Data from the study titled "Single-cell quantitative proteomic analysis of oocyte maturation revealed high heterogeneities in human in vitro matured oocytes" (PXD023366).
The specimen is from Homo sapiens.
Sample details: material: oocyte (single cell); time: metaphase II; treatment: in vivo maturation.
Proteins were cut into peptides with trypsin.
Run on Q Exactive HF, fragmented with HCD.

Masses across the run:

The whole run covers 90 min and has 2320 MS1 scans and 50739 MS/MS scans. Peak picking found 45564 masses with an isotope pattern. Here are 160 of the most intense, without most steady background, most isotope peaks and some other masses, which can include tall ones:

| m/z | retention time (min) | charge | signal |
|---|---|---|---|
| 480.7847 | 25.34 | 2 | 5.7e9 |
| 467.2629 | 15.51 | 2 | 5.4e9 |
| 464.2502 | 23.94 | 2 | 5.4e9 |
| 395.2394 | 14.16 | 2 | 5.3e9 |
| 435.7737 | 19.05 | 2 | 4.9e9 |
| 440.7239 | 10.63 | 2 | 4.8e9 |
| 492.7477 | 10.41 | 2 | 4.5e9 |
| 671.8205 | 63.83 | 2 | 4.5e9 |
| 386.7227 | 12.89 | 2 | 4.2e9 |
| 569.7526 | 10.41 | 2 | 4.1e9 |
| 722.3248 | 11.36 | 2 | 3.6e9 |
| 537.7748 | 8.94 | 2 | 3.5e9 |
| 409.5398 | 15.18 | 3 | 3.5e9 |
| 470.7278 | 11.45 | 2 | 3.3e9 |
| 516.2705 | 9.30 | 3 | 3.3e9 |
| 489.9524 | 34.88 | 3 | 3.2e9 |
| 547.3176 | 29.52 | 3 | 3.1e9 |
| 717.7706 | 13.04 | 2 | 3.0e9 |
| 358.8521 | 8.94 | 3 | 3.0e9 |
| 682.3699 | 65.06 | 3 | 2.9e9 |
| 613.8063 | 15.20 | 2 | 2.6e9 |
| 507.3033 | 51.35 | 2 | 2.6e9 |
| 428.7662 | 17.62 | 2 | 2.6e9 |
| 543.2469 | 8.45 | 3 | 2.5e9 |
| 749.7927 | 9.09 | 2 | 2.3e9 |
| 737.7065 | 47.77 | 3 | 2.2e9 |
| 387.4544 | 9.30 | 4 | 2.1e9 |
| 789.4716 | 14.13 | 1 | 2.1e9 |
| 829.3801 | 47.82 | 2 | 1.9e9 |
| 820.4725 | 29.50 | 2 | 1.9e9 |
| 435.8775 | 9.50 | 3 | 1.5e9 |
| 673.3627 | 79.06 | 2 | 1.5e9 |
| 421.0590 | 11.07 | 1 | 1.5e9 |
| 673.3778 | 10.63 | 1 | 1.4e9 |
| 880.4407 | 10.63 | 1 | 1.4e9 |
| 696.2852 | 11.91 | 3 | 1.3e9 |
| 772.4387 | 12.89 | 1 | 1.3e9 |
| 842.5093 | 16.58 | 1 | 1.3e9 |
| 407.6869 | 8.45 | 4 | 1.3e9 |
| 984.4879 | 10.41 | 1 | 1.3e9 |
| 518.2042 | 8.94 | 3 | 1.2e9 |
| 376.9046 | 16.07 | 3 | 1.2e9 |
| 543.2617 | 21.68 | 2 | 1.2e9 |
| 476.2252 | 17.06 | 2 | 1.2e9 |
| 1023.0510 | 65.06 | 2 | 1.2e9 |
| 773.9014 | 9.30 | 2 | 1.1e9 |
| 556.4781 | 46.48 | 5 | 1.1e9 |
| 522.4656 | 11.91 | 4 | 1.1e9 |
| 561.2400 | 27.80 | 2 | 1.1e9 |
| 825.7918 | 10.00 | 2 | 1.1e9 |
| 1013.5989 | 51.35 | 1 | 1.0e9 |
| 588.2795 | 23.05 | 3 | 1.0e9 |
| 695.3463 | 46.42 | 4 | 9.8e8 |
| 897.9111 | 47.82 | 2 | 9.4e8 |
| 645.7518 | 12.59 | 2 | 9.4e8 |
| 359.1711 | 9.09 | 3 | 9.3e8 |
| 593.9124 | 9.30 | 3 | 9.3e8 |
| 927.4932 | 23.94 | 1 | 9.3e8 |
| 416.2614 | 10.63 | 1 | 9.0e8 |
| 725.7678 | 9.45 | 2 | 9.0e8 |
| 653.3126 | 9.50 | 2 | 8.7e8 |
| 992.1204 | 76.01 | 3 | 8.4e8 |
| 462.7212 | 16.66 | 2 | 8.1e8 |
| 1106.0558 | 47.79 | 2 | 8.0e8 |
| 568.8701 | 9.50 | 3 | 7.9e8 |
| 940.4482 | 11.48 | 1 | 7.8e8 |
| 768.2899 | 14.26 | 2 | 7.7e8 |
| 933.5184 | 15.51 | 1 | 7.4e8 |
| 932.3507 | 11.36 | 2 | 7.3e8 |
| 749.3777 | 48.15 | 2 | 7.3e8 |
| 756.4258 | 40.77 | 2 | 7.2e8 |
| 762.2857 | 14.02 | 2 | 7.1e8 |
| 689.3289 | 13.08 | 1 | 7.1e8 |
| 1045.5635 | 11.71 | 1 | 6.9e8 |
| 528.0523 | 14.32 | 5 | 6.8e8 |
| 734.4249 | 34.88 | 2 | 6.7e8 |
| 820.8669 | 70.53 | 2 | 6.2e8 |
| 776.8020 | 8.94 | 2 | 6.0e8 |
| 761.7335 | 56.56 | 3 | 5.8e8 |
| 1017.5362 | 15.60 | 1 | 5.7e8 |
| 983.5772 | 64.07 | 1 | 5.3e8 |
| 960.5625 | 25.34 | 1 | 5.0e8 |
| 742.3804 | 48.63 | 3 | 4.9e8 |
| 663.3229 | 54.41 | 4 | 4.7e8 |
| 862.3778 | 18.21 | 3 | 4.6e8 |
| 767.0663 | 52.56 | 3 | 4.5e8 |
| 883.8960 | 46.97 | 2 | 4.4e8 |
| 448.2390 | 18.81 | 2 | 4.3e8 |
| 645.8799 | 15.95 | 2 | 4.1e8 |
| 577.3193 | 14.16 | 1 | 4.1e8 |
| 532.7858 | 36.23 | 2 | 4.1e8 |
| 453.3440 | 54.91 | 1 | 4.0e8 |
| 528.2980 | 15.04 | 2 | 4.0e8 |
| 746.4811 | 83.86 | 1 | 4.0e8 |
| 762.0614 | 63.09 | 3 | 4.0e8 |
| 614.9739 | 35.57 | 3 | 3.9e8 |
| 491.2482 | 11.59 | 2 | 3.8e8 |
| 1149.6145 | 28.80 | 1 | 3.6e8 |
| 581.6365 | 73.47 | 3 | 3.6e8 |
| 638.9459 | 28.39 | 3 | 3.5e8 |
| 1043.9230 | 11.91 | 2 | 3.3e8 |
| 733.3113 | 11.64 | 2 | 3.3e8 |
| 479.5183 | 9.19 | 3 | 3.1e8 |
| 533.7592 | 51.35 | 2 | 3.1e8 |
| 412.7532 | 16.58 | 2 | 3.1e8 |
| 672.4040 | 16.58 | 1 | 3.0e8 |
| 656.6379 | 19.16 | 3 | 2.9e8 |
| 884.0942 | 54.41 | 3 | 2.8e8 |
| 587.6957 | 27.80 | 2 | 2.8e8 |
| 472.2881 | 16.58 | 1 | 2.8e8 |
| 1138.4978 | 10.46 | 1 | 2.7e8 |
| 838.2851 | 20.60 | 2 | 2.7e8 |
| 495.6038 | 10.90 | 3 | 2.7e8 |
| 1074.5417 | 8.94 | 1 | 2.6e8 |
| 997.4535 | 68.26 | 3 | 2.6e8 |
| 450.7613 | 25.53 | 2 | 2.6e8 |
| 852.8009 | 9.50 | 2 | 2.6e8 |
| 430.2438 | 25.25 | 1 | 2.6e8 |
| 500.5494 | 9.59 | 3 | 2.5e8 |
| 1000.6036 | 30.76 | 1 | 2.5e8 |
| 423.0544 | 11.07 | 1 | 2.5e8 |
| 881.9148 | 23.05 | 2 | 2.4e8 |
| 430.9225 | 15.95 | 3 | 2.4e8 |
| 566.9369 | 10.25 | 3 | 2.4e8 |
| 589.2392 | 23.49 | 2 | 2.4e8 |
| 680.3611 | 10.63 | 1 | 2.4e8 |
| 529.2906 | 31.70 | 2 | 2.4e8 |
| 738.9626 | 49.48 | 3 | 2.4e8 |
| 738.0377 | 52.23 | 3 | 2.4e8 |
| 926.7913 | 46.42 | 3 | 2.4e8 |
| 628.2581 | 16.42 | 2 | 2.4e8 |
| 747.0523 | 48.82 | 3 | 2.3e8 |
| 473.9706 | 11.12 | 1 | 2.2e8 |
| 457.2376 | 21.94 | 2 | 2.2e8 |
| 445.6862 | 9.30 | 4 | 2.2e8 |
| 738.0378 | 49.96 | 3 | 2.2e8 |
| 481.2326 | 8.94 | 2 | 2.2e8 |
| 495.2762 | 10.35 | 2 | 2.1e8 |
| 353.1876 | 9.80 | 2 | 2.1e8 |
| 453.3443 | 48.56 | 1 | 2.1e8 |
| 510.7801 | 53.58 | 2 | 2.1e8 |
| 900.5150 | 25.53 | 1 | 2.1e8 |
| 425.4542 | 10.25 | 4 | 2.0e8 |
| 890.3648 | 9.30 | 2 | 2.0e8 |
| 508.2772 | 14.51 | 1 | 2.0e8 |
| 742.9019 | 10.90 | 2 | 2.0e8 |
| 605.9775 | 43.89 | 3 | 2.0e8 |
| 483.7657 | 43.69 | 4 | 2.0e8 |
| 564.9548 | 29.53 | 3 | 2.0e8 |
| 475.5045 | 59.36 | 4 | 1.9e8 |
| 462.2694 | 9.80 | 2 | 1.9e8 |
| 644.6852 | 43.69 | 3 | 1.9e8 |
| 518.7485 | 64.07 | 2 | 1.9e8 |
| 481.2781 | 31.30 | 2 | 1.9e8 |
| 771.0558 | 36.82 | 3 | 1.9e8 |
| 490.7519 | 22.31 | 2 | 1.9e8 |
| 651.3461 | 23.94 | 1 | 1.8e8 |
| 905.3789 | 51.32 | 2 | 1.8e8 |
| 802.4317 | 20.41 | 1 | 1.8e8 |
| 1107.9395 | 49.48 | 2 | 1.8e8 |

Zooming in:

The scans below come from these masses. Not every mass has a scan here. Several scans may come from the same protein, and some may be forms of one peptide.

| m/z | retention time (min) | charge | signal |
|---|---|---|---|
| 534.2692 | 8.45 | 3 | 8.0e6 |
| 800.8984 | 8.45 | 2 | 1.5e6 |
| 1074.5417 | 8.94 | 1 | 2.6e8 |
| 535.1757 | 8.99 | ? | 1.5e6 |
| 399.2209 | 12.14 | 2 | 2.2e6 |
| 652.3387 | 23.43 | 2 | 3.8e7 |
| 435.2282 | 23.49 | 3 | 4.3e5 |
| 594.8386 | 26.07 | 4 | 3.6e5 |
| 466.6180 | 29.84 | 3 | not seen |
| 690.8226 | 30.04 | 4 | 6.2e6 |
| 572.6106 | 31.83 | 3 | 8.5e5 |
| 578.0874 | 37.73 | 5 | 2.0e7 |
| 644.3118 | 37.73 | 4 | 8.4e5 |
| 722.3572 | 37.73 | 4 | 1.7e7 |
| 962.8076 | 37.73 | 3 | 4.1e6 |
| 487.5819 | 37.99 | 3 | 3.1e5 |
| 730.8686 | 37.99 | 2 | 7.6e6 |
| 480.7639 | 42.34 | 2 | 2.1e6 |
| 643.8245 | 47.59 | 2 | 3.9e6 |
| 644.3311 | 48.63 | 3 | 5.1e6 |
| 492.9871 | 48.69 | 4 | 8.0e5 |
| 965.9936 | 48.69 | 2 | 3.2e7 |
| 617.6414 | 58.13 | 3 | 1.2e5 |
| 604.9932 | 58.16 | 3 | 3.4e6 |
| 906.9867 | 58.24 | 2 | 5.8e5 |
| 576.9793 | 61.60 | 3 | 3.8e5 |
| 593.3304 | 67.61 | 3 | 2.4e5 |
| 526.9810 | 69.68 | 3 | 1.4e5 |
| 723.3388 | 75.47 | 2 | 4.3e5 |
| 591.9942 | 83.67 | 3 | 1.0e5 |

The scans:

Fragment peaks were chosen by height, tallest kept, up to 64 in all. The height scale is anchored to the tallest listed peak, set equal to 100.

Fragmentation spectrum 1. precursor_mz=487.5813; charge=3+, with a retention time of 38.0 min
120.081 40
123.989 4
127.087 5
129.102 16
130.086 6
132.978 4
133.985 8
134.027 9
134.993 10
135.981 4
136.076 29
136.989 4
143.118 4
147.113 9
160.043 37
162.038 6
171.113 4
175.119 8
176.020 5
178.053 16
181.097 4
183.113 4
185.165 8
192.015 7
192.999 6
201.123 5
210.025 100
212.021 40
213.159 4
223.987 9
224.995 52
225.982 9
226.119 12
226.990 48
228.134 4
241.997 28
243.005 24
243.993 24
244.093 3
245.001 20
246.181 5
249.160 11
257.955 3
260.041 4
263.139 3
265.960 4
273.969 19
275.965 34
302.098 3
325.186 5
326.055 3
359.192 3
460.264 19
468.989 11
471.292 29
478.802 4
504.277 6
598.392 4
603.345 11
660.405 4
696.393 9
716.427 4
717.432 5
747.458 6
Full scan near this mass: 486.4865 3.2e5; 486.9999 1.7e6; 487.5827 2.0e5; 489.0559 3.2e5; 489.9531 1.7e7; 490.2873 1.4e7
Matched peaks:
m/z 120.081: immonium F
m/z 129.102: y_1-H2O
m/z 130.086: y_1-NH3
m/z 147.113: y_1
m/z 246.181: y_2
m/z 471.292: y_4
Possible peptides:
1. VNEEEEFIPQVK	good, 90%

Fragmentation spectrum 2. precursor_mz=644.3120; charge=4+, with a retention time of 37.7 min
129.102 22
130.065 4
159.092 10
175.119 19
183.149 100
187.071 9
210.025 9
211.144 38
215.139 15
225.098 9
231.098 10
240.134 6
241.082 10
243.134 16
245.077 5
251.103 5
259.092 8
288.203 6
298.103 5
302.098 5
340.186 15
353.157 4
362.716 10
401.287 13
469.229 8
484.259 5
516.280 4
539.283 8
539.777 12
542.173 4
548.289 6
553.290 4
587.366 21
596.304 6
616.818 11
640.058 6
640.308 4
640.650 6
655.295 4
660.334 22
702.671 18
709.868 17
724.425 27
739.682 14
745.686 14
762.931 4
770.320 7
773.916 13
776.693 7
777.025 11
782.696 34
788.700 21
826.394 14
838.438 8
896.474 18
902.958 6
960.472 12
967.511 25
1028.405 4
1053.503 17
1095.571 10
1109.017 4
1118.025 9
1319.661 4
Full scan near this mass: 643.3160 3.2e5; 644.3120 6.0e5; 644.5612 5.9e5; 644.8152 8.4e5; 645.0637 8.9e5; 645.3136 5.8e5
Matched peaks:
m/z 159.092: immonium W
m/z 175.119: y_1
m/z 183.149: a_2
m/z 187.071: internal-EG
m/z 211.144: b_2
m/z 215.139: internal-LE-CO
m/z 225.098: internal-SH
m/z 231.098: internal-EE-CO
m/z 241.082: internal-EE-H2O
m/z 243.134: internal-LE
m/z 245.077: internal-ED
m/z 259.092: internal-EE
m/z 288.203: y_2
m/z 302.098: internal-GED
m/z 340.186: b_3
m/z 353.157: internal-SHQ
m/z 362.716: y_5^2
m/z 401.287: y_3
m/z 469.229: b_4
m/z 484.259: y_8^2
m/z 516.280: y_13^3
m/z 539.283: y_9-H2O^2
m/z 539.777: y_9-NH3^2
m/z 548.289: y_9^2
m/z 587.366: y_4
m/z 616.818: y_10^2
m/z 640.058: p-NH3^4
m/z 640.308: p-NH3^4 iso1
m/z 640.650: y_16^3
m/z 655.295: b_6
m/z 660.334: y_11^2
m/z 702.671: y_18^3
m/z 709.868: y_12^2
m/z 724.425: y_5
m/z 745.686: y_19^3
m/z 770.320: b_7
m/z 773.916: y_13^2
m/z 788.700: y_20^3
m/z 826.394: y_21^3
m/z 838.438: y_14^2
m/z 896.474: y_7
m/z 902.958: y_15^2
m/z 960.472: y_16^2
m/z 967.511: y_8
m/z 1028.405: b_9
m/z 1053.503: y_18^2
m/z 1095.571: y_9
m/z 1109.017: y_19-H2O^2
m/z 1118.025: y_19^2
m/z 1319.661: y_11
Possible peptides:
1. PLEEGEDEEKVSHQAGDHWLIR	firm, 99%

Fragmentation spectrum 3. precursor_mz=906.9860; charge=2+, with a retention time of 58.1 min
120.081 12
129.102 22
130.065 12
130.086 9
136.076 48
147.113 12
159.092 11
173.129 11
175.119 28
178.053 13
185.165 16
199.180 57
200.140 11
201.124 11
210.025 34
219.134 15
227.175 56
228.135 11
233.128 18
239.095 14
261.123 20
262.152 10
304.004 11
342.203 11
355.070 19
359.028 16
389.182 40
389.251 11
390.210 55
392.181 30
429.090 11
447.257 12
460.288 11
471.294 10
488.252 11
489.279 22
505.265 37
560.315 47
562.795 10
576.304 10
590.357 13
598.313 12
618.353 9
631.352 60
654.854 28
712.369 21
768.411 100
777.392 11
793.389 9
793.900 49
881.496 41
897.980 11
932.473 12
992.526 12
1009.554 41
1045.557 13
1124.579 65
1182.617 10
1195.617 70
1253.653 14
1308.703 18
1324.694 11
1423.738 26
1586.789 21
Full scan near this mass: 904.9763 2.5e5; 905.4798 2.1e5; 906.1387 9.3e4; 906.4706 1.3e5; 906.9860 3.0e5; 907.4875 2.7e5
Matched peaks:
m/z 136.076: immonium Y
m/z 175.119: y_1
m/z 199.180: a_2
m/z 227.175: b_2
m/z 228.135: internal-AVG
m/z 262.152: y_2
m/z 390.210: y_4
m/z 392.181: internal-LYD
m/z 489.279: y_5
m/z 505.265: b_4
m/z 560.315: y_6
m/z 562.795: y_11^2
m/z 590.357: a_5
m/z 598.313: y_12^2
m/z 618.353: b_5
m/z 631.352: y_7
m/z 654.854: y_13^2
m/z 768.411: y_8
m/z 793.900: y_15^2
m/z 881.496: y_9
m/z 897.980: p-H2O^2
m/z 932.473: b_8
m/z 992.526: y_10-NH3
m/z 1009.554: y_10
m/z 1045.557: b_9
m/z 1124.579: y_11
m/z 1182.617: b_10
m/z 1195.617: y_12
m/z 1253.653: b_11
m/z 1308.703: y_13
m/z 1324.694: b_12
m/z 1586.789: y_15
Possible peptides:
1. LLYDLADQLHAAVGASR	firm, 99%

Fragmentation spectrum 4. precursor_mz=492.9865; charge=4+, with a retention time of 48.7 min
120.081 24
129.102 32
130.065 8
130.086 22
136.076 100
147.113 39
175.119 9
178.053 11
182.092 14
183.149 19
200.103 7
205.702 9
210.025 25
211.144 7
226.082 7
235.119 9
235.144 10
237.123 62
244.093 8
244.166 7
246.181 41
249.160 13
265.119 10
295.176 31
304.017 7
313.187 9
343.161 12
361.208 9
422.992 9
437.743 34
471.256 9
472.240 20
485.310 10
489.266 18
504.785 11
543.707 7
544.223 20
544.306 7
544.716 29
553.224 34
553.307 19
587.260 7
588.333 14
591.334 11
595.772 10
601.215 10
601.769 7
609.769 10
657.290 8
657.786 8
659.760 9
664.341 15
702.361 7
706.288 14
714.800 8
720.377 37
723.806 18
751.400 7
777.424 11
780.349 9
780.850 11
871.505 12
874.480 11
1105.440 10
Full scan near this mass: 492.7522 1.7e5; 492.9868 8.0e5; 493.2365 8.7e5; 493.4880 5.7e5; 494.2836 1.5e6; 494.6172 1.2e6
Matched peaks:
m/z 129.102: y_1-H2O
m/z 130.086: y_1-NH3
m/z 136.076: immonium Y
m/z 147.113: y_1
m/z 182.092: b_2-H2O
m/z 200.103: b_2
m/z 246.181: y_2
m/z 295.176: b_3-H2O
m/z 313.187: b_3
m/z 343.161: internal-VQD
m/z 361.208: y_3
m/z 471.256: y_4-H2O
m/z 472.240: y_4-NH3
m/z 489.266: y_4
m/z 588.333: y_5
m/z 657.290: y_11-H2O^2
m/z 657.786: y_11-H2O^2 iso1
m/z 714.800: y_12-H2O^2
m/z 723.806: y_12^2
m/z 751.400: y_6
m/z 780.349: y_13^2
m/z 780.850: y_13^2 iso1
m/z 1105.440: b_10
Possible peptides:
1. QAIPLDENEGIYVQDVK with a calcium ion in place of two protons (+37.947 Da); the site is not settled	good, 90%

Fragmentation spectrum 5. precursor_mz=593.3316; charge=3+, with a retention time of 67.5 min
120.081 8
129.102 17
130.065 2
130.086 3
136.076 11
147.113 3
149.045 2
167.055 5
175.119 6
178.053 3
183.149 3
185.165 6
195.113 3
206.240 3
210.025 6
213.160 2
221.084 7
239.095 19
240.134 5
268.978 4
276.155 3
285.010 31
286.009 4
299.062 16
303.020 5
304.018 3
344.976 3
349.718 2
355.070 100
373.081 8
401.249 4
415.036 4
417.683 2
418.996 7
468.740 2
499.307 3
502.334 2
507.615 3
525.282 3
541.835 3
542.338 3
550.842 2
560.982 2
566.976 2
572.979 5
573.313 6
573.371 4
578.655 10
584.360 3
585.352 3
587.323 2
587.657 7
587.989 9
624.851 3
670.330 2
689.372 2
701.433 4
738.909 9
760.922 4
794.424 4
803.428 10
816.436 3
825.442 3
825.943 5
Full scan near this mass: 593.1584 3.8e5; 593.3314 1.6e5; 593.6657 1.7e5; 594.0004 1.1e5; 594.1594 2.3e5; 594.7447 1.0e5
Matched peaks:
m/z 175.119: y_1
m/z 240.134: b_2-H2O
m/z 417.683: b_7-NH3^2
m/z 502.334: y_4
m/z 507.615: y_13^3
m/z 573.371: y_5
m/z 587.323: p-H2O^3
m/z 587.657: p-NH3^3
m/z 587.989: p-NH3^3 iso1
m/z 701.433: y_6
m/z 760.922: y_13^2
m/z 816.436: y_14-H2O^2
m/z 825.442: y_14^2
m/z 825.943: y_14^2 iso1
Possible peptides:
1. KEVEVVEIIQATIIR, carrying a calcium ion in place of two protons (+37.947 Da) at an undetermined site	tentative, 40%

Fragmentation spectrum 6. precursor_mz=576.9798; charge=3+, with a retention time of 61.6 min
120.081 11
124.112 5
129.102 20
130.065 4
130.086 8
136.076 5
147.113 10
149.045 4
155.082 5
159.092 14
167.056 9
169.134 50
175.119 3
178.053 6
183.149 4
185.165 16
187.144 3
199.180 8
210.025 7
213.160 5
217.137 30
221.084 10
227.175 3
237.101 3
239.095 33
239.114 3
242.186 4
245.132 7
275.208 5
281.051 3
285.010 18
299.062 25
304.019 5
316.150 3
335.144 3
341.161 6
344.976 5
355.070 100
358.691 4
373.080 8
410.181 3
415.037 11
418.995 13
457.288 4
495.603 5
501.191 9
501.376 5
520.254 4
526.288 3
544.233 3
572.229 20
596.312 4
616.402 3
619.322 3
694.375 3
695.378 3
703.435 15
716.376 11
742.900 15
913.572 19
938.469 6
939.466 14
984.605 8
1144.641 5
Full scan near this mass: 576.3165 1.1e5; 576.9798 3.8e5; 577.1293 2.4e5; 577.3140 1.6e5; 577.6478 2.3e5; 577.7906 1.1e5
Matched peaks:
m/z 129.102: y_1-H2O
m/z 130.086: y_1-NH3
m/z 147.113: y_1
m/z 159.092: immonium W
m/z 217.137: a_2
m/z 245.132: b_2
m/z 275.208: y_2
m/z 316.150: internal-ISD
m/z 341.161: internal-PGW
m/z 457.288: y_8^2
m/z 495.603: y_13^3
m/z 501.191: internal-PGWC(+57.02)
m/z 501.376: y_4
m/z 526.288: internal-PISDL
m/z 572.229: internal-PGWC(+57.02)A
m/z 616.402: y_5
m/z 694.375: y_12^2
m/z 703.435: y_6
m/z 742.900: y_13^2
m/z 913.572: y_8
m/z 984.605: y_9
m/z 1144.641: y_10
Possible peptides:
1. LMPGWC(+57.02)APISDLLKK	firm, 99%

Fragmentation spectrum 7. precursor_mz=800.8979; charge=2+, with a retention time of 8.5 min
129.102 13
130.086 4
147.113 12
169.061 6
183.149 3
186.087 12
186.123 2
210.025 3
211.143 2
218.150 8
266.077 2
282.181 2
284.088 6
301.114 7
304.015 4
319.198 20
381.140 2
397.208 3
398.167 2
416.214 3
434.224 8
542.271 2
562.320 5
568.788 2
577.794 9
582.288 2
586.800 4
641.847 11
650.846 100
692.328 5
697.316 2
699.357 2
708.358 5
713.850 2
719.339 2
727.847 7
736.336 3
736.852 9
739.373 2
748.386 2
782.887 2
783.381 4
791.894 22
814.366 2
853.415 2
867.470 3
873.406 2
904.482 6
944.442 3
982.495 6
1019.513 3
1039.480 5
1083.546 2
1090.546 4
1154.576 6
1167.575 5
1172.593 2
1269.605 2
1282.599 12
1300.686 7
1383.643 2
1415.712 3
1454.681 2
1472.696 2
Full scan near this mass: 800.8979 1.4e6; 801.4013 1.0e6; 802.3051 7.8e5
Matched peaks:
m/z 129.102: y_1-H2O
m/z 130.086: y_1-NH3
m/z 147.113: y_1
m/z 169.061: b_2-NH3
m/z 183.149: internal-PL-CO
m/z 186.087: b_2
m/z 211.143: internal-PL
m/z 218.150: y_2
m/z 282.181: internal-PLA
m/z 284.088: b_3-NH3
m/z 301.114: b_3
m/z 319.198: y_3
m/z 381.140: b_4-NH3
m/z 397.208: internal-DPLA
m/z 398.167: b_4
m/z 416.214: y_4-H2O
m/z 434.224: y_4
m/z 562.320: y_5
m/z 582.288: b_6
m/z 641.847: y_12-H2O^2
m/z 650.846: y_12^2
m/z 692.328: b_13^2
m/z 697.316: b_7
m/z 699.357: y_13-H2O^2
m/z 708.358: y_13^2
m/z 719.339: b_14-NH3^2
m/z 727.847: b_14^2
m/z 748.386: y_7
m/z 791.894: p-H2O^2
m/z 853.415: b_8
m/z 904.482: y_8
m/z 1019.513: y_9
m/z 1039.480: b_10
m/z 1090.546: y_10
m/z 1167.575: b_11
m/z 1282.599: b_12
m/z 1300.686: y_12
m/z 1383.643: b_13
m/z 1415.712: y_13
m/z 1454.681: b_14
Possible peptides:
1. GQDPLADRGEKDTAK	firm, 99%

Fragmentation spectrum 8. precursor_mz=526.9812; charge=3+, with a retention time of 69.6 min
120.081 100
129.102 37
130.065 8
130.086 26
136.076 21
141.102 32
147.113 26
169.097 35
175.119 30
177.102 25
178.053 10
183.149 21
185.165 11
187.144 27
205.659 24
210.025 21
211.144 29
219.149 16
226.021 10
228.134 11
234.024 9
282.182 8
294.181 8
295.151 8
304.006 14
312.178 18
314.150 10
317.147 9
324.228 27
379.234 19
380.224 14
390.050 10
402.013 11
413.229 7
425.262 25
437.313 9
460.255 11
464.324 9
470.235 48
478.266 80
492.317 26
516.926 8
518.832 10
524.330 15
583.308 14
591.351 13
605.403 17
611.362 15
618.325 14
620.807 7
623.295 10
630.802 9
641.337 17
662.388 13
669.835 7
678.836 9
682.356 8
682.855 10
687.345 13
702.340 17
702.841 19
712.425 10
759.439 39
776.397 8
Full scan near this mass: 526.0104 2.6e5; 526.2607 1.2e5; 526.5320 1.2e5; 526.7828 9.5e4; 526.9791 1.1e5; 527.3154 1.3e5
Matched peaks:
m/z 120.081: immonium F
m/z 129.102: y_1-H2O
m/z 130.086: y_1-NH3
m/z 141.102: a_2
m/z 147.113: y_1
m/z 169.097: b_2
m/z 282.182: internal-APL
m/z 294.181: y_2
m/z 324.228: internal-PLL
m/z 379.234: b_4
m/z 380.224: y_7^2
m/z 437.313: internal-PLLL
m/z 460.255: y_4-H2O
m/z 464.324: a_5
m/z 478.266: y_4
m/z 492.317: b_5
m/z 591.351: y_5
m/z 605.403: b_6
m/z 662.388: y_6
m/z 759.439: y_7
Possible peptides:
1. PAPLLLNTPAIPSFK	firm, 99%

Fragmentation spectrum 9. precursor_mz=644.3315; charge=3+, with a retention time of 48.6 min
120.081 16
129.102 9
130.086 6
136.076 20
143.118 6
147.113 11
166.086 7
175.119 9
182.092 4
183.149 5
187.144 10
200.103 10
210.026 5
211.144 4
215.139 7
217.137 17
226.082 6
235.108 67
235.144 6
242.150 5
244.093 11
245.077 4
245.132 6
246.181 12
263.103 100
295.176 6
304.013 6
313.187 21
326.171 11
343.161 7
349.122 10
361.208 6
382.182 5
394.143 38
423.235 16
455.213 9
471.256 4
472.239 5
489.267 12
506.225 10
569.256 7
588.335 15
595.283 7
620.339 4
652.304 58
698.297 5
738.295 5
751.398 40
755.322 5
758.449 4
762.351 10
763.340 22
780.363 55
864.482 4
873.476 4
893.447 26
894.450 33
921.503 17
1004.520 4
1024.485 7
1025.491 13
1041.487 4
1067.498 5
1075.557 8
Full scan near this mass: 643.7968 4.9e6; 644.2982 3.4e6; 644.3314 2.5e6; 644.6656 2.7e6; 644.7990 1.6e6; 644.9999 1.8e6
Against scan 4, this peptide measures about 37.94 Da lighter. The peaks in common include that scan's b_2, b_3, y_1, y_2, y_3, y_4, y_5 and y_6. Shifted by that mass: that scan's b_10 to 1067.498.
Matched peaks:
m/z 129.102: y_1-H2O
m/z 130.086: y_1-NH3
m/z 136.076: immonium Y
m/z 147.113: y_1
m/z 182.092: b_2-H2O
m/z 200.103: b_2
m/z 246.181: y_2
m/z 295.176: b_3-H2O
m/z 313.187: b_3
m/z 326.171: internal-PLD
m/z 343.161: internal-VQD
m/z 361.208: y_3
m/z 455.213: internal-PLDE
m/z 471.256: y_4-H2O
m/z 472.239: y_4-NH3
m/z 489.267: y_4
m/z 506.225: internal-YVQD
m/z 569.256: internal-PLDEN
m/z 588.335: y_5
m/z 620.339: b_6-H2O
m/z 698.297: internal-PLDENE
m/z 751.398: y_6
m/z 864.482: y_7
m/z 893.447: y_16-NH3^2
m/z 921.503: y_8
m/z 1067.498: b_10
Possible peptides:
1. QAIPLDENEGIYVQDVK	firm, 99%
Probable second peptide in the scan: DFMIQGGDFTR, 2+, precursor 643.80. Ions: y_1 175.119, b_2 263.103, b_3 394.143, y_3 423.235, y_5 595.283, y_6 652.304, y_7 780.363, y_9 1024.485

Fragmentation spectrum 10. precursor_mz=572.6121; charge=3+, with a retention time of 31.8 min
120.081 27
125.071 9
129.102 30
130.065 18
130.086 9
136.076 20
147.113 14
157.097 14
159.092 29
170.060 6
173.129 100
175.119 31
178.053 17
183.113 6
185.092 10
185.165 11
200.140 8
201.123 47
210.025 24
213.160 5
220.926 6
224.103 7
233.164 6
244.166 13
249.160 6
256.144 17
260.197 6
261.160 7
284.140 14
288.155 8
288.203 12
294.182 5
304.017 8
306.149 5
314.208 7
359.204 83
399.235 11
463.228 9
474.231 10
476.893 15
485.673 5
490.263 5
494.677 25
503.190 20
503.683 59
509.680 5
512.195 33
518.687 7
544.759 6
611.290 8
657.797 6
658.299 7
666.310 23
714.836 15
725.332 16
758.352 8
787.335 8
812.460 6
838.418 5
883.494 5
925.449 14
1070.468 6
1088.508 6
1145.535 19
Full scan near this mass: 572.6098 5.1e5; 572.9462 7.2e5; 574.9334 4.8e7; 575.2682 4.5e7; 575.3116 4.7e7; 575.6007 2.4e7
Matched peaks:
m/z 136.076: immonium Y
m/z 157.097: internal-SP-CO
m/z 159.092: immonium W
m/z 173.129: a_2
m/z 175.119: y_1
m/z 183.113: b_2-H2O
m/z 185.092: internal-SP
m/z 201.123: b_2
m/z 256.144: internal-PW-CO
m/z 284.140: internal-PW
m/z 288.155: b_3
m/z 306.149: y_5^2
m/z 359.204: y_3
m/z 463.228: y_8^2
m/z 474.231: y_4
m/z 476.893: y_12^3
m/z 544.759: y_9^2
m/z 611.290: y_5
m/z 657.797: y_11-NH3^2
m/z 658.299: y_11-NH3^2 iso1
m/z 666.310: y_11^2
m/z 714.836: y_12^2
m/z 725.332: y_6
m/z 758.352: y_13^2
m/z 838.418: y_7
m/z 925.449: y_8
m/z 1088.508: y_9
m/z 1145.535: y_10
Possible peptides:
1. SLSPWGYSINHDPSR	firm, 99%

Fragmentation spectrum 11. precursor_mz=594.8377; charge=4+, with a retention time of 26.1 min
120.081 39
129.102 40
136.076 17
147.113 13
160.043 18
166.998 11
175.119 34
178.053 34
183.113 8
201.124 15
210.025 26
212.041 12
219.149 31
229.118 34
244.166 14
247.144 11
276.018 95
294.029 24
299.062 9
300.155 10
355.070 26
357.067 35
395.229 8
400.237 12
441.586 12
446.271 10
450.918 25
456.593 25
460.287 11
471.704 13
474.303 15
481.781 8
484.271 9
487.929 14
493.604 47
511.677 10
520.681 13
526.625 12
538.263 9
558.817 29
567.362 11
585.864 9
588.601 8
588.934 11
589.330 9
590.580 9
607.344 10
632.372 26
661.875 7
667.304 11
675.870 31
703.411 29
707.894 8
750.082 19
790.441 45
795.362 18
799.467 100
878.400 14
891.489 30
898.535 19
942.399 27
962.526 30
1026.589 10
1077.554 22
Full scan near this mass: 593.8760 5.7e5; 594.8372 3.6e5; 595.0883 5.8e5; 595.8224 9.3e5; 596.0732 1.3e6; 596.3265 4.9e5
Matched peaks:
m/z 175.119: y_1
m/z 400.237: y_7^2
m/z 450.918: b_14^3
m/z 474.303: y_4
m/z 481.781: b_10^2
m/z 493.604: b_15^3
m/z 526.625: b_16^3
m/z 558.817: b_12^2
m/z 589.330: y_5
m/z 590.580: p-NH3^4
m/z 607.344: b_13^2
m/z 675.870: b_14^2
m/z 707.894: y_13^2
m/z 750.082: y_22^3
m/z 799.467: y_7
m/z 898.535: y_8
m/z 1026.589: y_9
Possible peptides:
1. KGQGRPGPLAPGPHQVPLDLVSR	good, 90%
Probable second peptide in the scan: IDATSASVLASR, 2+, precursor 595.82. Ions: b_2 229.118, b_3 300.155, y_4 446.271, y_6 632.372, y_7 703.411, y_8 790.441, y_9 891.489, y_10 962.526, y_11 1077.554

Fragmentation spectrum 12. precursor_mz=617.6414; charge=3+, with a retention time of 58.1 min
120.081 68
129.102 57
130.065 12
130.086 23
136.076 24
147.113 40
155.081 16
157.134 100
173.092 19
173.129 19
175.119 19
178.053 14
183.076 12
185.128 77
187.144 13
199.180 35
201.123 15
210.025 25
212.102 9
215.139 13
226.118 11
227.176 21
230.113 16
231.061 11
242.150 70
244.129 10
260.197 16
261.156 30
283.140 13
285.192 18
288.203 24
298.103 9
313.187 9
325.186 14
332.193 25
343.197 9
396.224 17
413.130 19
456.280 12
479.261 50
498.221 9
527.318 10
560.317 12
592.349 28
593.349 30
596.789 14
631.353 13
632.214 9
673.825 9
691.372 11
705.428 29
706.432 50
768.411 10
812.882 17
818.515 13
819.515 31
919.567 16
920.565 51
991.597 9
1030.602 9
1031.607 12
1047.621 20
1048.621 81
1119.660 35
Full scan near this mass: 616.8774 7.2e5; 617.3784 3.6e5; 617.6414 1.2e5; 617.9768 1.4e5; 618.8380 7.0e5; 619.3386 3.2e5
Matched peaks:
m/z 136.076: immonium Y
m/z 175.119: y_1
m/z 199.180: a_2
m/z 227.176: b_2
m/z 560.317: y_6
m/z 631.353: y_7
m/z 673.825: y_13^2
m/z 768.411: y_8
m/z 812.882: y_15^2
Possible peptides:
1. LLYDLADQLHAAVGASR + a calcium ion in place of two protons (+37.947 Da) (site open)	tentative, 40%

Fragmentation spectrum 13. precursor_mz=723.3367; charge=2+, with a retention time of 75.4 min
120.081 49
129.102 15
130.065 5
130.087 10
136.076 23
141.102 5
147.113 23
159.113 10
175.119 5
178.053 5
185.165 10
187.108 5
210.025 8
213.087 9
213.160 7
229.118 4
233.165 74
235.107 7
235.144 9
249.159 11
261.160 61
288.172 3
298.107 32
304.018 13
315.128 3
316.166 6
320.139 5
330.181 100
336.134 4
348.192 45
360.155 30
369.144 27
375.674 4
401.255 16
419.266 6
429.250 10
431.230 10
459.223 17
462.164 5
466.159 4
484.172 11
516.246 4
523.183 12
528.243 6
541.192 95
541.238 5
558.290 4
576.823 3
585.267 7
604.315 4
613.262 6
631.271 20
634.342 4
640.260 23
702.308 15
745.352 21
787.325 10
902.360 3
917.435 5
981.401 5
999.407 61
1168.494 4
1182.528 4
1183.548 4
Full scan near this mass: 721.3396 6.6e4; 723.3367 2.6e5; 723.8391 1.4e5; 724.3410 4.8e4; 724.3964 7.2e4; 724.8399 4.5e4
Matched peaks:
m/z 120.081: immonium F
m/z 129.102: y_1-H2O
m/z 130.087: y_1-NH3
m/z 147.113: y_1
m/z 159.113: internal-SV-CO
m/z 187.108: internal-SV
m/z 213.087: internal-PD
m/z 233.165: a_2
m/z 235.107: internal-FS
m/z 261.160: b_2
m/z 298.107: y_2
m/z 330.181: b_3-H2O
m/z 348.192: b_3
m/z 360.155: internal-PDF
m/z 369.144: y_3
m/z 429.250: b_4-H2O
m/z 431.230: internal-FSVP
m/z 459.223: internal-VPDF
m/z 466.159: y_4-H2O
m/z 484.172: y_4
m/z 516.246: internal-PDFVG
m/z 523.183: y_5-H2O
m/z 541.192: y_5
m/z 631.271: internal-PDFVGD
m/z 640.260: y_6
m/z 787.325: y_7
m/z 902.360: y_8
m/z 981.401: y_9-H2O
m/z 999.407: y_9
Possible peptides:
1. LFSVPDFVGDAC(+47.98)K	good, 90%

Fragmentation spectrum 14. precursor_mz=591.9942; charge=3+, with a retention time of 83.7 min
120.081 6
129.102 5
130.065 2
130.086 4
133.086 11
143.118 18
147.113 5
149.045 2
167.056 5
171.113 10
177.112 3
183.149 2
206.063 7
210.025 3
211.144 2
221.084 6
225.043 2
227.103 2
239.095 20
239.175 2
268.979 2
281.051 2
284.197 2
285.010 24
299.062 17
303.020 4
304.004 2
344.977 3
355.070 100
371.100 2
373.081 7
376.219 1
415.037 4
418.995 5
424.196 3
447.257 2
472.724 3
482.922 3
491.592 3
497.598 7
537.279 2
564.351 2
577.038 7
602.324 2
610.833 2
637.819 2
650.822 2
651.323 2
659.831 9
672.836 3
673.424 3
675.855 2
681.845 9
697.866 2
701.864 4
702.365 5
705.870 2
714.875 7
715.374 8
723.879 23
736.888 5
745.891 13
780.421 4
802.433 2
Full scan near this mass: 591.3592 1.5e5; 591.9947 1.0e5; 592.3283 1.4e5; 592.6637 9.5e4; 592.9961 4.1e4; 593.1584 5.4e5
Matched peaks:
m/z 129.102: y_1-H2O
m/z 130.086: y_1-NH3
m/z 143.118: a_2
m/z 147.113: y_1
m/z 171.113: b_2
m/z 284.197: b_3
m/z 376.219: y_3
m/z 447.257: y_4
m/z 497.598: y_13^3
m/z 673.424: y_6
m/z 736.888: y_13-H2O^2
m/z 745.891: y_13^2
m/z 802.433: y_14^2
Possible peptides:
1. GLLPEELTPLILATQK plus a calcium ion in place of two protons (+37.947 Da), site not determined	tentative, 40%

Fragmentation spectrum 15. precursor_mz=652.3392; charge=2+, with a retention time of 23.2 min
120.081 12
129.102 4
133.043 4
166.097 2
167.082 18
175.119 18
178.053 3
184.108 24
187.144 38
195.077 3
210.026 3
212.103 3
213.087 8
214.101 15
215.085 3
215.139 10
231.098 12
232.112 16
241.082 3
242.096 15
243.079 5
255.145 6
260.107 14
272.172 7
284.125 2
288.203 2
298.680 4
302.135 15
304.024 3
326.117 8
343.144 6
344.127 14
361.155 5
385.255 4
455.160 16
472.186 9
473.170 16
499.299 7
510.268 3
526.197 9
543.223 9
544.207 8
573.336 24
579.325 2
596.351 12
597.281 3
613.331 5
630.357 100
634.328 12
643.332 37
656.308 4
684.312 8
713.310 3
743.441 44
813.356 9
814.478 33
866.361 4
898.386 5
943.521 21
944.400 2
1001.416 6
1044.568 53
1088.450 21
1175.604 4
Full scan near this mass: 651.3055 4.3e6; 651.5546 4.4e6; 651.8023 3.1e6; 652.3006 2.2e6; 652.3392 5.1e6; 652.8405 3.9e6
Matched peaks:
m/z 175.119: y_1
m/z 187.144: internal-TI-CO
m/z 213.087: internal-TE-H2O
m/z 215.139: internal-TI
m/z 231.098: internal-TE
m/z 232.112: a_2
m/z 242.096: b_2-H2O
m/z 243.079: b_2-NH3
m/z 260.107: b_2
m/z 284.125: internal-TEA-H2O
m/z 288.203: y_2
m/z 302.135: internal-TEA
m/z 343.144: b_3-H2O
m/z 344.127: b_3-NH3
m/z 361.155: b_3
m/z 472.186: b_4-H2O
m/z 473.170: b_4-NH3
m/z 543.223: b_5-H2O
m/z 544.207: b_5-NH3
m/z 573.336: y_5
m/z 613.331: y_6-NH3
m/z 630.357: y_6
m/z 643.332: p-H2O^2
m/z 656.308: b_6-H2O
m/z 743.441: y_7
m/z 814.478: y_8
m/z 943.521: y_9
m/z 1044.568: y_10
m/z 1175.604: y_11
Possible peptides:
1. QMTEAIGPSTIR	firm, 99%

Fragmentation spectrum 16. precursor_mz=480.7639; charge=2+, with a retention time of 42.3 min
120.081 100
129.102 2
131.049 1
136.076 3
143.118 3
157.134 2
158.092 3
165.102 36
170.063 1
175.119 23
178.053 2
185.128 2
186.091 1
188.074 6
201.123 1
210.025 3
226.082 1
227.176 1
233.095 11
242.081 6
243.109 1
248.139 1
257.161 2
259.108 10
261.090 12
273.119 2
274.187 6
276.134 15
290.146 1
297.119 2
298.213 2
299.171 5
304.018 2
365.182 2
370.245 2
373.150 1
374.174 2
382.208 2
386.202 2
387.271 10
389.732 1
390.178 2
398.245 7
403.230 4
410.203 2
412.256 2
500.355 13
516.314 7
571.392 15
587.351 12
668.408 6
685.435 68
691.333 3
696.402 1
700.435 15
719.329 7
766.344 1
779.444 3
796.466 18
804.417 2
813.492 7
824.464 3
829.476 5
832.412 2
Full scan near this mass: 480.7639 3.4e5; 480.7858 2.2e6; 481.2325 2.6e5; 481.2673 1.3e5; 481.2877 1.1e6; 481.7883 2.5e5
Matched peaks:
m/z 158.092: y_1-NH3
m/z 175.119: y_1
m/z 233.095: a_2
m/z 261.090: b_2
m/z 273.119: y_2-NH3
m/z 290.146: y_2
m/z 374.174: b_3
m/z 386.202: y_3-NH3
m/z 403.230: y_3
m/z 516.314: y_4
m/z 587.351: y_5
m/z 700.435: y_6
m/z 829.476: y_7
Possible peptides:
1. MELAILDR	firm, 99%
Probable second peptide in the scan: FQNALLVR, 2+, precursor 480.79. Ions: y_2 274.187, b_2 276.134, y_3 387.271, b_3 390.178, y_4 500.355, y_5 571.392, y_6 685.435, y_7 813.492

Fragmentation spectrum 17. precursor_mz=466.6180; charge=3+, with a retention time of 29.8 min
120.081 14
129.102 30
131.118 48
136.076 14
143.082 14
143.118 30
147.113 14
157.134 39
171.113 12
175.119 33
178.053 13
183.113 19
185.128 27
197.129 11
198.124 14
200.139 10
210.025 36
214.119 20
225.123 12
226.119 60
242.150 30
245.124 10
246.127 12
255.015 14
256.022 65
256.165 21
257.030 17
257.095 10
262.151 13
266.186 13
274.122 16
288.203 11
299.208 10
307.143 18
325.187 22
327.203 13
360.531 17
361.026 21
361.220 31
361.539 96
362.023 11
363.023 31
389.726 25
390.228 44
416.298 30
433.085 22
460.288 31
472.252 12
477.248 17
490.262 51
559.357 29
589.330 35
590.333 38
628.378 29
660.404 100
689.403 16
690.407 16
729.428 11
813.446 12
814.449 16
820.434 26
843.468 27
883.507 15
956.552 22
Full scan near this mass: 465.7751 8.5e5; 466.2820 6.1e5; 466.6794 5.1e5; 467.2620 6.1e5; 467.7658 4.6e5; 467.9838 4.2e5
Matched peaks:
m/z 143.082: b_2
m/z 175.119: y_1
m/z 256.165: b_3
m/z 299.208: a_4
m/z 327.203: b_4
Possible peptides:
1. AALALQITNLLTR	fair, 75%

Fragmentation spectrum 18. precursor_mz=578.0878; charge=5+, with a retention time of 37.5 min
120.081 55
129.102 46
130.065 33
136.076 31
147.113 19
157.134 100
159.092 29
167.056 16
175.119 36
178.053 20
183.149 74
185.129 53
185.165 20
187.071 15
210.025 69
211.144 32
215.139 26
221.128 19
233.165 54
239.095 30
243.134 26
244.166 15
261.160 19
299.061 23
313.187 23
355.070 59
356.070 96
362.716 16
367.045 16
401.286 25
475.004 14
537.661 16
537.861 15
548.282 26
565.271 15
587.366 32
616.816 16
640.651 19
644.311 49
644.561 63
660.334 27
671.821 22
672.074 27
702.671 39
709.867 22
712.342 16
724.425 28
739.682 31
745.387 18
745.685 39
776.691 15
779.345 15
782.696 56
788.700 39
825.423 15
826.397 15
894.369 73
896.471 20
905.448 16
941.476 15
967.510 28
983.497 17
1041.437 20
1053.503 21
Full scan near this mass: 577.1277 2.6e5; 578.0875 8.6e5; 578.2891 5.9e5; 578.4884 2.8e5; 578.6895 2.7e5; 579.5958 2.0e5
Compared with scan 2, the neutral mass is about 312.18 Da heavier. The two peak together, so the shorter may have broken off the longer in the ion source. The peaks in common include scan 2's y_11^2, y_12^2, y_16^3, y_18^2, y_18^3, y_19^3, y_20^3 and y_21^3.
Matched peaks:
m/z 157.134: a_2
m/z 159.092: immonium W
m/z 175.119: y_1
m/z 185.129: b_2
m/z 313.187: b_3
m/z 362.716: y_5^2
m/z 401.286: y_3
m/z 548.282: y_9^2
m/z 587.366: y_4
m/z 616.816: y_10^2
m/z 640.651: y_16^3
m/z 660.334: y_11^2
m/z 702.671: y_18^3
m/z 709.867: y_12^2
m/z 724.425: y_5
m/z 745.685: y_19^3
m/z 788.700: y_20^3
m/z 826.397: y_21^3
m/z 896.471: y_7
m/z 967.510: y_8
m/z 1053.503: y_18^2
Possible peptides:
1. ALQPLEEGEDEEKVSHQAGDHWLIR	firm, 99%
Probable second peptide in the scan: TAGTLFGEGFR, 2+, precursor 578.30. Ions: y_5 565.271, y_6 712.342, y_7 825.423, y_9 983.497

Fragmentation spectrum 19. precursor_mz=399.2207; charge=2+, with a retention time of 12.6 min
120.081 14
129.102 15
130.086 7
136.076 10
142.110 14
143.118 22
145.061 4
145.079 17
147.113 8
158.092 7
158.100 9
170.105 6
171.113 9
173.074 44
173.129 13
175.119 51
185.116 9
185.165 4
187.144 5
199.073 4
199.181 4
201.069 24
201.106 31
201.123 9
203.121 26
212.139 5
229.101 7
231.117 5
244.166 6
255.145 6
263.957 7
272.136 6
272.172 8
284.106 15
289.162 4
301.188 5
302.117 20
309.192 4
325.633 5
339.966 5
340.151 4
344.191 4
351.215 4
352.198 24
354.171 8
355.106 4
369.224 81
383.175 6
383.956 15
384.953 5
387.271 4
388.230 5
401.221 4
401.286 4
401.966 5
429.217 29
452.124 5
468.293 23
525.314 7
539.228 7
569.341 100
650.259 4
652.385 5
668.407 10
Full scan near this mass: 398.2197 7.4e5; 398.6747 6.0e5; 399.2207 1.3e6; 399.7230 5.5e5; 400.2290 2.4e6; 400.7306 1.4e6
Matched peaks: none made
Possible peptides: no confident match

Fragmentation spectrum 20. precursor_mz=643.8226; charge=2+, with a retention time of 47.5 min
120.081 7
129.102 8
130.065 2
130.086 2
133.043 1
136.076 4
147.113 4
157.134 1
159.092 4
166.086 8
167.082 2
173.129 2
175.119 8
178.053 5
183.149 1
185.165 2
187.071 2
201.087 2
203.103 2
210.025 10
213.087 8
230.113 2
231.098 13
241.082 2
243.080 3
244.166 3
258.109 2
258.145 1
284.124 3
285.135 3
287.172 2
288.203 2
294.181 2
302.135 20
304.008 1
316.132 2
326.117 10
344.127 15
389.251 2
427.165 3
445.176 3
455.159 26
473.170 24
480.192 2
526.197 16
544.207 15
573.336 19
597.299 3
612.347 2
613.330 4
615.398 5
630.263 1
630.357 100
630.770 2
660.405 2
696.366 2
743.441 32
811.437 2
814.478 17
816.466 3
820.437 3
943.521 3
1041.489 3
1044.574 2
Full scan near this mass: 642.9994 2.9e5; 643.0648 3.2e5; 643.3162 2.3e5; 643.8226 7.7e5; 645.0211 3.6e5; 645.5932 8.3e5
Relative to scan 15, this peptide measures about 17.03 Da lighter. Shared peaks include that scan's y_1, y_2, y_5, y_6, y_7, y_8, y_9 and y_10. Shifted by that mass: scan 15's b_2 to 243.080, b_3 to 344.127.
Matched peaks:
m/z 175.119: y_1
m/z 201.087: internal-EA
m/z 203.103: internal-TE-CO
m/z 213.087: internal-TE-H2O
m/z 231.098: internal-TE
m/z 243.080: b_2
m/z 284.124: internal-TEA-H2O
m/z 288.203: y_2
m/z 302.135: internal-TEA
m/z 316.132: a_3
m/z 326.117: b_3-H2O
m/z 344.127: b_3
m/z 389.251: y_3
m/z 445.176: a_4
m/z 455.159: b_4-H2O
m/z 473.170: b_4
m/z 526.197: b_5-H2O
m/z 544.207: b_5
m/z 573.336: y_5
m/z 612.347: y_6-H2O
m/z 613.330: y_6-NH3
m/z 630.357: y_6
m/z 743.441: y_7
m/z 814.478: y_8
m/z 943.521: y_9
m/z 1044.574: y_10
Possible peptides:
1. (-17.03)-QMTEAIGPSTIR	firm, 99%

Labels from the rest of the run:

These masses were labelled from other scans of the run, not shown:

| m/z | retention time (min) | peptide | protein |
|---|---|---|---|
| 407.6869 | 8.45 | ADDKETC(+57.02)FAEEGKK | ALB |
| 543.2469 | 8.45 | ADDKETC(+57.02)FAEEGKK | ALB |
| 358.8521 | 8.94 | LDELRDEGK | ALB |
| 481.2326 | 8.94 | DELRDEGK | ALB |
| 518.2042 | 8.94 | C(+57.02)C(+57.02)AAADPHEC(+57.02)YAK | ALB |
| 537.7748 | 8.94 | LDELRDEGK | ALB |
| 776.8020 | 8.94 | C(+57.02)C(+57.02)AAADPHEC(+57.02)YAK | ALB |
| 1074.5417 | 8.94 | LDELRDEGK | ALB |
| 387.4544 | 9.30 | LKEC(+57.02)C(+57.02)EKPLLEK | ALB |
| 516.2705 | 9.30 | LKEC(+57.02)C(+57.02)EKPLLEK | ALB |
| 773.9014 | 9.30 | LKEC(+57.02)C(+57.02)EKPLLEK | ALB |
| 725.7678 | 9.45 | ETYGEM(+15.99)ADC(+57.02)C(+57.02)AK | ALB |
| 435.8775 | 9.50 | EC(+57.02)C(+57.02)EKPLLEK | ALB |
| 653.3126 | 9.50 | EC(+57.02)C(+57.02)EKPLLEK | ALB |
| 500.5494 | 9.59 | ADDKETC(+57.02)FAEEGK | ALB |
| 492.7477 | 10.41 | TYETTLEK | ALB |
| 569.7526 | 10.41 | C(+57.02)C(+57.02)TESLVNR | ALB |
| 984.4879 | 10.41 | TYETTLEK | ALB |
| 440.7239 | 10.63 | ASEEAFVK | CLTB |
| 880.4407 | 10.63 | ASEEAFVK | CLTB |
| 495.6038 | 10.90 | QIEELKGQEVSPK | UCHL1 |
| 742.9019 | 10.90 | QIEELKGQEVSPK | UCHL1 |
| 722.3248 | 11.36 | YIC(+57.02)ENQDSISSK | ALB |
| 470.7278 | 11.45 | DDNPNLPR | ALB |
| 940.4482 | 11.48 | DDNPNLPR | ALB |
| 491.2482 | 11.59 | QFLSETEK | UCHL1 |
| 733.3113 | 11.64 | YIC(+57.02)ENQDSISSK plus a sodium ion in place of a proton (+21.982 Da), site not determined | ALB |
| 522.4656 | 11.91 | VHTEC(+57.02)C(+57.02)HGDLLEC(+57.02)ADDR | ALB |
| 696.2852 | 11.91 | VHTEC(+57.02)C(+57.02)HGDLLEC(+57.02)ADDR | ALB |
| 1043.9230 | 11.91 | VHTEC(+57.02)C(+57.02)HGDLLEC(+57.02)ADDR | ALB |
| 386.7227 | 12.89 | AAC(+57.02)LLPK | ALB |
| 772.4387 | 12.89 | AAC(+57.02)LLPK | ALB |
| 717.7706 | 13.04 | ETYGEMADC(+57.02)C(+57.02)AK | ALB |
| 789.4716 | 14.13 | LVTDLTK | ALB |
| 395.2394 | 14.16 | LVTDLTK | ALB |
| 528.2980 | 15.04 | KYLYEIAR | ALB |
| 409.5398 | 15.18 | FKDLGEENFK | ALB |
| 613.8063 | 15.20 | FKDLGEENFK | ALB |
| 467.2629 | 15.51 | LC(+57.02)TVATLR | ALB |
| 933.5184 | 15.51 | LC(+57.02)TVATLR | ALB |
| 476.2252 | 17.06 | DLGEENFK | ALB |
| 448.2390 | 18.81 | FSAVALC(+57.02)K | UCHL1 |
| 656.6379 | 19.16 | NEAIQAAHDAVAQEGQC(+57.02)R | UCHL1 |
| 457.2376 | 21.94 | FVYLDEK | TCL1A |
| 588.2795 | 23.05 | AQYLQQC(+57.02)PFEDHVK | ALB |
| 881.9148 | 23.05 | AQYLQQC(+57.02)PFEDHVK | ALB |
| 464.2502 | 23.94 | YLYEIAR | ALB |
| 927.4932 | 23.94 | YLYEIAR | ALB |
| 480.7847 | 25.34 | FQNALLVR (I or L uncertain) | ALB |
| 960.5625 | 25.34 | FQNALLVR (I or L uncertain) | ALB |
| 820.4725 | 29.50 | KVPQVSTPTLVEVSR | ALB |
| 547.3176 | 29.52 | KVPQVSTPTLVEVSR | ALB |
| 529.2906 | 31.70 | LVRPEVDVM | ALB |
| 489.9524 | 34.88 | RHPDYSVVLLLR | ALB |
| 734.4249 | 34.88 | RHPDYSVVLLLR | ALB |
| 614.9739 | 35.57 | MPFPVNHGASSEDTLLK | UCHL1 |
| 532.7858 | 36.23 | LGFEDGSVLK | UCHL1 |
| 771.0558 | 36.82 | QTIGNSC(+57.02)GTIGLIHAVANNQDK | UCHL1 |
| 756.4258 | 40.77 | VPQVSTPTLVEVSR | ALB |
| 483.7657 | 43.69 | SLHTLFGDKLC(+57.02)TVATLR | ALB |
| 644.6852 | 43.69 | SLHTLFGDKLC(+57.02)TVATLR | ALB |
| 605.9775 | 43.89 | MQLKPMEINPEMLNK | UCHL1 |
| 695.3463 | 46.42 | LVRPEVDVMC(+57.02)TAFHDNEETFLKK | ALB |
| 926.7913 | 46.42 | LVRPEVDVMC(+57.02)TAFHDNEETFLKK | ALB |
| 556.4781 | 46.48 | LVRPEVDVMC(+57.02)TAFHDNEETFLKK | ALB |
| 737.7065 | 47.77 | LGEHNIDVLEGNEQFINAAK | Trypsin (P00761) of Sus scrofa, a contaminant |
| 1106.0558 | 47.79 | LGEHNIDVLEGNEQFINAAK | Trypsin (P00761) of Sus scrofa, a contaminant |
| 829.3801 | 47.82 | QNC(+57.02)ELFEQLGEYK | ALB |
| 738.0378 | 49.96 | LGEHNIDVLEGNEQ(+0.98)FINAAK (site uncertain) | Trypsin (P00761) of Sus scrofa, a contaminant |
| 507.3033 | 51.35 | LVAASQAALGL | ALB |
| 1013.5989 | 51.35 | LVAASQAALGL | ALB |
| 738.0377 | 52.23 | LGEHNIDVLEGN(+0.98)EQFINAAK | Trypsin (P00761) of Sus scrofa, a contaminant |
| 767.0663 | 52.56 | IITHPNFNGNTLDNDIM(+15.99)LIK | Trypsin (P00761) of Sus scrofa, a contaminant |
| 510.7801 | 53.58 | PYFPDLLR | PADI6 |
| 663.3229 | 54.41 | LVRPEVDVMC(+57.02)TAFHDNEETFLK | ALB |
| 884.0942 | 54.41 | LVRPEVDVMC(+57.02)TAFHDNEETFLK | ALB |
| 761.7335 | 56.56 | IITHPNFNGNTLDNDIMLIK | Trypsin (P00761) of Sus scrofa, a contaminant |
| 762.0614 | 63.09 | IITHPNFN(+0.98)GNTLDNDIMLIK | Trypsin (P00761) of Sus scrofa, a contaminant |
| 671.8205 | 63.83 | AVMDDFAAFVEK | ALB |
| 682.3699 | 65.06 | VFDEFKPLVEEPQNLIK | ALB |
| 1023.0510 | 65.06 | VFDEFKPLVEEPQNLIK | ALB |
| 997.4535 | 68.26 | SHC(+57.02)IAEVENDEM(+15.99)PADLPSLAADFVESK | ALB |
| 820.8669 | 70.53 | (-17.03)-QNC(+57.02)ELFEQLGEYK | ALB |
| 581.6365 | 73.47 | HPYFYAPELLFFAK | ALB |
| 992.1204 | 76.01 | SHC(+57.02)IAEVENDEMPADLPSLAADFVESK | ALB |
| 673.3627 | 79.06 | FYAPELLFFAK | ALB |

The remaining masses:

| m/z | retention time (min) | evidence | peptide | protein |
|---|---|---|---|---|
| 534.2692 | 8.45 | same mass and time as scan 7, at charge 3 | GQDPLADRGEKDTAK | MVP |
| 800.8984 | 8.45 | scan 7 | GQDPLADRGEKDTAK | MVP |
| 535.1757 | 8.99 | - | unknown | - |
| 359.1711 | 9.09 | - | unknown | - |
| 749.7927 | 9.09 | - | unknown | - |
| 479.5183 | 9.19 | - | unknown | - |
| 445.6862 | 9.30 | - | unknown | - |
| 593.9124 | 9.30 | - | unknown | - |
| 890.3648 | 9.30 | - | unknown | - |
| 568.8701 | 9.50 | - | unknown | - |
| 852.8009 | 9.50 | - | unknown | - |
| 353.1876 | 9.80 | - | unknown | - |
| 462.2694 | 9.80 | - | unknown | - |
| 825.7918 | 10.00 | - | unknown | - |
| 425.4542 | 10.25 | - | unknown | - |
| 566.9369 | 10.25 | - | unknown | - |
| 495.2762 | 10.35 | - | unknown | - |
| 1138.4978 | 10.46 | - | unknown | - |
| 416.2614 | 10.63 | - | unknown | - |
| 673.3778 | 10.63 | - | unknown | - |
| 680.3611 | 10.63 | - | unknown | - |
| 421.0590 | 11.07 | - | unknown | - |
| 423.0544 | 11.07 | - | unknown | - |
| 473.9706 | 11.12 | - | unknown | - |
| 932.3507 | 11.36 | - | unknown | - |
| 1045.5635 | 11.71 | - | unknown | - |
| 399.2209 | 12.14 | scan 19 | unknown | - |
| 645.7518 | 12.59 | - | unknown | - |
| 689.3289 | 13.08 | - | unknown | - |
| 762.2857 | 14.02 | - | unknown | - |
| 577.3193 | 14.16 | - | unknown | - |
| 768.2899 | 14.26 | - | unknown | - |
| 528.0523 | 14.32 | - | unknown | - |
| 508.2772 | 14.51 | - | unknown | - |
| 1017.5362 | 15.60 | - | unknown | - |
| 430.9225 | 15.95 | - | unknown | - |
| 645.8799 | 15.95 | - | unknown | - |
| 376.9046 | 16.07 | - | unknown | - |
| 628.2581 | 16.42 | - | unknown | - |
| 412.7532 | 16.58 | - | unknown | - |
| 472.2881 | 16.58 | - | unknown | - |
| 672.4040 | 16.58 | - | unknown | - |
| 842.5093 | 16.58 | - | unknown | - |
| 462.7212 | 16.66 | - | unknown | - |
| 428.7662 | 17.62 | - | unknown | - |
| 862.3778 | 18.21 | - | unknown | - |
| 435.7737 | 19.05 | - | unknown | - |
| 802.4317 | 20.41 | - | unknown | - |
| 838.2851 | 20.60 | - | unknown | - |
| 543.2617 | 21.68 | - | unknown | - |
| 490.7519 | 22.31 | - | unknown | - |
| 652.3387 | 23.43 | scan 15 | QMTEAIGPSTIR | MVP |
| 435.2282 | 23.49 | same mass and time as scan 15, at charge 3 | QMTEAIGPSTIR | MVP |
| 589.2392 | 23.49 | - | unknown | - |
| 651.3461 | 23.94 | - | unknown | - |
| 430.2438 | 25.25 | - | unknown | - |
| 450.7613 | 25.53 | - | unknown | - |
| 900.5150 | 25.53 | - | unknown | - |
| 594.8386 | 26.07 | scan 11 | KGQGRPGPLAPGPHQVPLDLVSR | IL17B |
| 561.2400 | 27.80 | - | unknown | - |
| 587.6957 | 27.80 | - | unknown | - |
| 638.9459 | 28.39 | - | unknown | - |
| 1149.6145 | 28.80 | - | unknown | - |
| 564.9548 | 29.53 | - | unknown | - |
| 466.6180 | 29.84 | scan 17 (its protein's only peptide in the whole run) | AALALQITNLLTR (uncertain) | POLG, if the peptide is right (rests on one peptide) |
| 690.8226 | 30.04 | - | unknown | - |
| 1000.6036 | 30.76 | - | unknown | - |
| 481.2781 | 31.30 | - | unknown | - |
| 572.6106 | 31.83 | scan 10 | SLSPWGYSINHDPSR | IL17B |
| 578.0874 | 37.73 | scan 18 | ALQPLEEGEDEEKVSHQAGDHWLIR | MVP |
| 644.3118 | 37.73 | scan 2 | PLEEGEDEEKVSHQAGDHWLIR | MVP |
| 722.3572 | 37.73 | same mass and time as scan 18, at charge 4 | ALQPLEEGEDEEKVSHQAGDHWLIR | MVP |
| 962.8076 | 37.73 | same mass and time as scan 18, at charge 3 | ALQPLEEGEDEEKVSHQAGDHWLIR | MVP |
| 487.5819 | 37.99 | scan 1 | VNEEEEFIPQVK | CCNI2 |
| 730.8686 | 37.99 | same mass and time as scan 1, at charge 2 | VNEEEEFIPQVK | CCNI2 |
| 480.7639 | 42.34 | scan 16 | MELAILDR | CCNI2 |
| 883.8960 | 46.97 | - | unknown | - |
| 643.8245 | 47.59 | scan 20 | (-17.03)-QMTEAIGPSTIR | MVP |
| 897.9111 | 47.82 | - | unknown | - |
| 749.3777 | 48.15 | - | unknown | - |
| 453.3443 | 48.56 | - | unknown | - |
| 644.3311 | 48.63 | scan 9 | QAIPLDENEGIYVQDVK | MVP |
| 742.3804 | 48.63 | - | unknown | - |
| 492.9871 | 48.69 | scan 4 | QAIPLDENEGIYVQDVK with a calcium ion in place of two protons (+37.947 Da) (unlocalised) | MVP |
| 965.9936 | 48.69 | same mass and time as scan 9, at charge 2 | QAIPLDENEGIYVQDVK | MVP |
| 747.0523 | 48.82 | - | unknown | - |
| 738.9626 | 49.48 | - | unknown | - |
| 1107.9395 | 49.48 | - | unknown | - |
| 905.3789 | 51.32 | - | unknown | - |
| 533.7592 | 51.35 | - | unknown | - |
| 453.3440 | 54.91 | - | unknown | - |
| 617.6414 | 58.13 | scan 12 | LLYDLADQLHAAVGASR with a calcium ion in place of two protons (+37.947 Da) (unlocalised) (only a guess) | ETFA, if the peptide is right |
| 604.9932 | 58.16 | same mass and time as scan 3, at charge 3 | LLYDLADQLHAAVGASR | ETFA |
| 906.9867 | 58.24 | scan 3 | LLYDLADQLHAAVGASR | ETFA |
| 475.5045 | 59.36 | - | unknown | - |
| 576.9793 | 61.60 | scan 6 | LMPGWC(+57.02)APISDLLKK | CCNI2 |
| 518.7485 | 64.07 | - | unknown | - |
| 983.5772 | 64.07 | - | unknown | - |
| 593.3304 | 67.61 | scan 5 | KEVEVVEIIQATIIR and a calcium ion in place of two protons (+37.947 Da), position not fixed by the fragments (only a guess) | MVP, if the peptide is right |
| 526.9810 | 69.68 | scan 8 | PAPLLLNTPAIPSFK | AMACR |
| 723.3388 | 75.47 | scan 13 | LFSVPDFVGDAC(+47.98)K | MVP |
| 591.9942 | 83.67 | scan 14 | GLLPEELTPLILATQK, carrying a calcium ion in place of two protons (+37.947 Da) at an undetermined site (only a guess) | ETFA, if the peptide is right |
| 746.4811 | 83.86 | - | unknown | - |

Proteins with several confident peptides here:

- Scans 1, 6 and 16: 3 peptides of Cyclin-I2 (CCNI2, Q6ZMN8). These scans cover residues 206-217, 235-242 and 319-333 of its 369 residues.
- Scans 2, 4, 7, 9, 13, 15, 18 and 20: 6 peptides of Major vault protein (MVP, Q14764). These scans cover residues 336-360, 378-394, 430-444, 561-573 and 797-808 of its 893 residues. Scan 5 may belong here too.
- Scans 10 and 11: 2 peptides of Interleukin-17B (IL17B, Q9UHF5). These scans cover residues 30-52 and 97-111 of its 180 residues.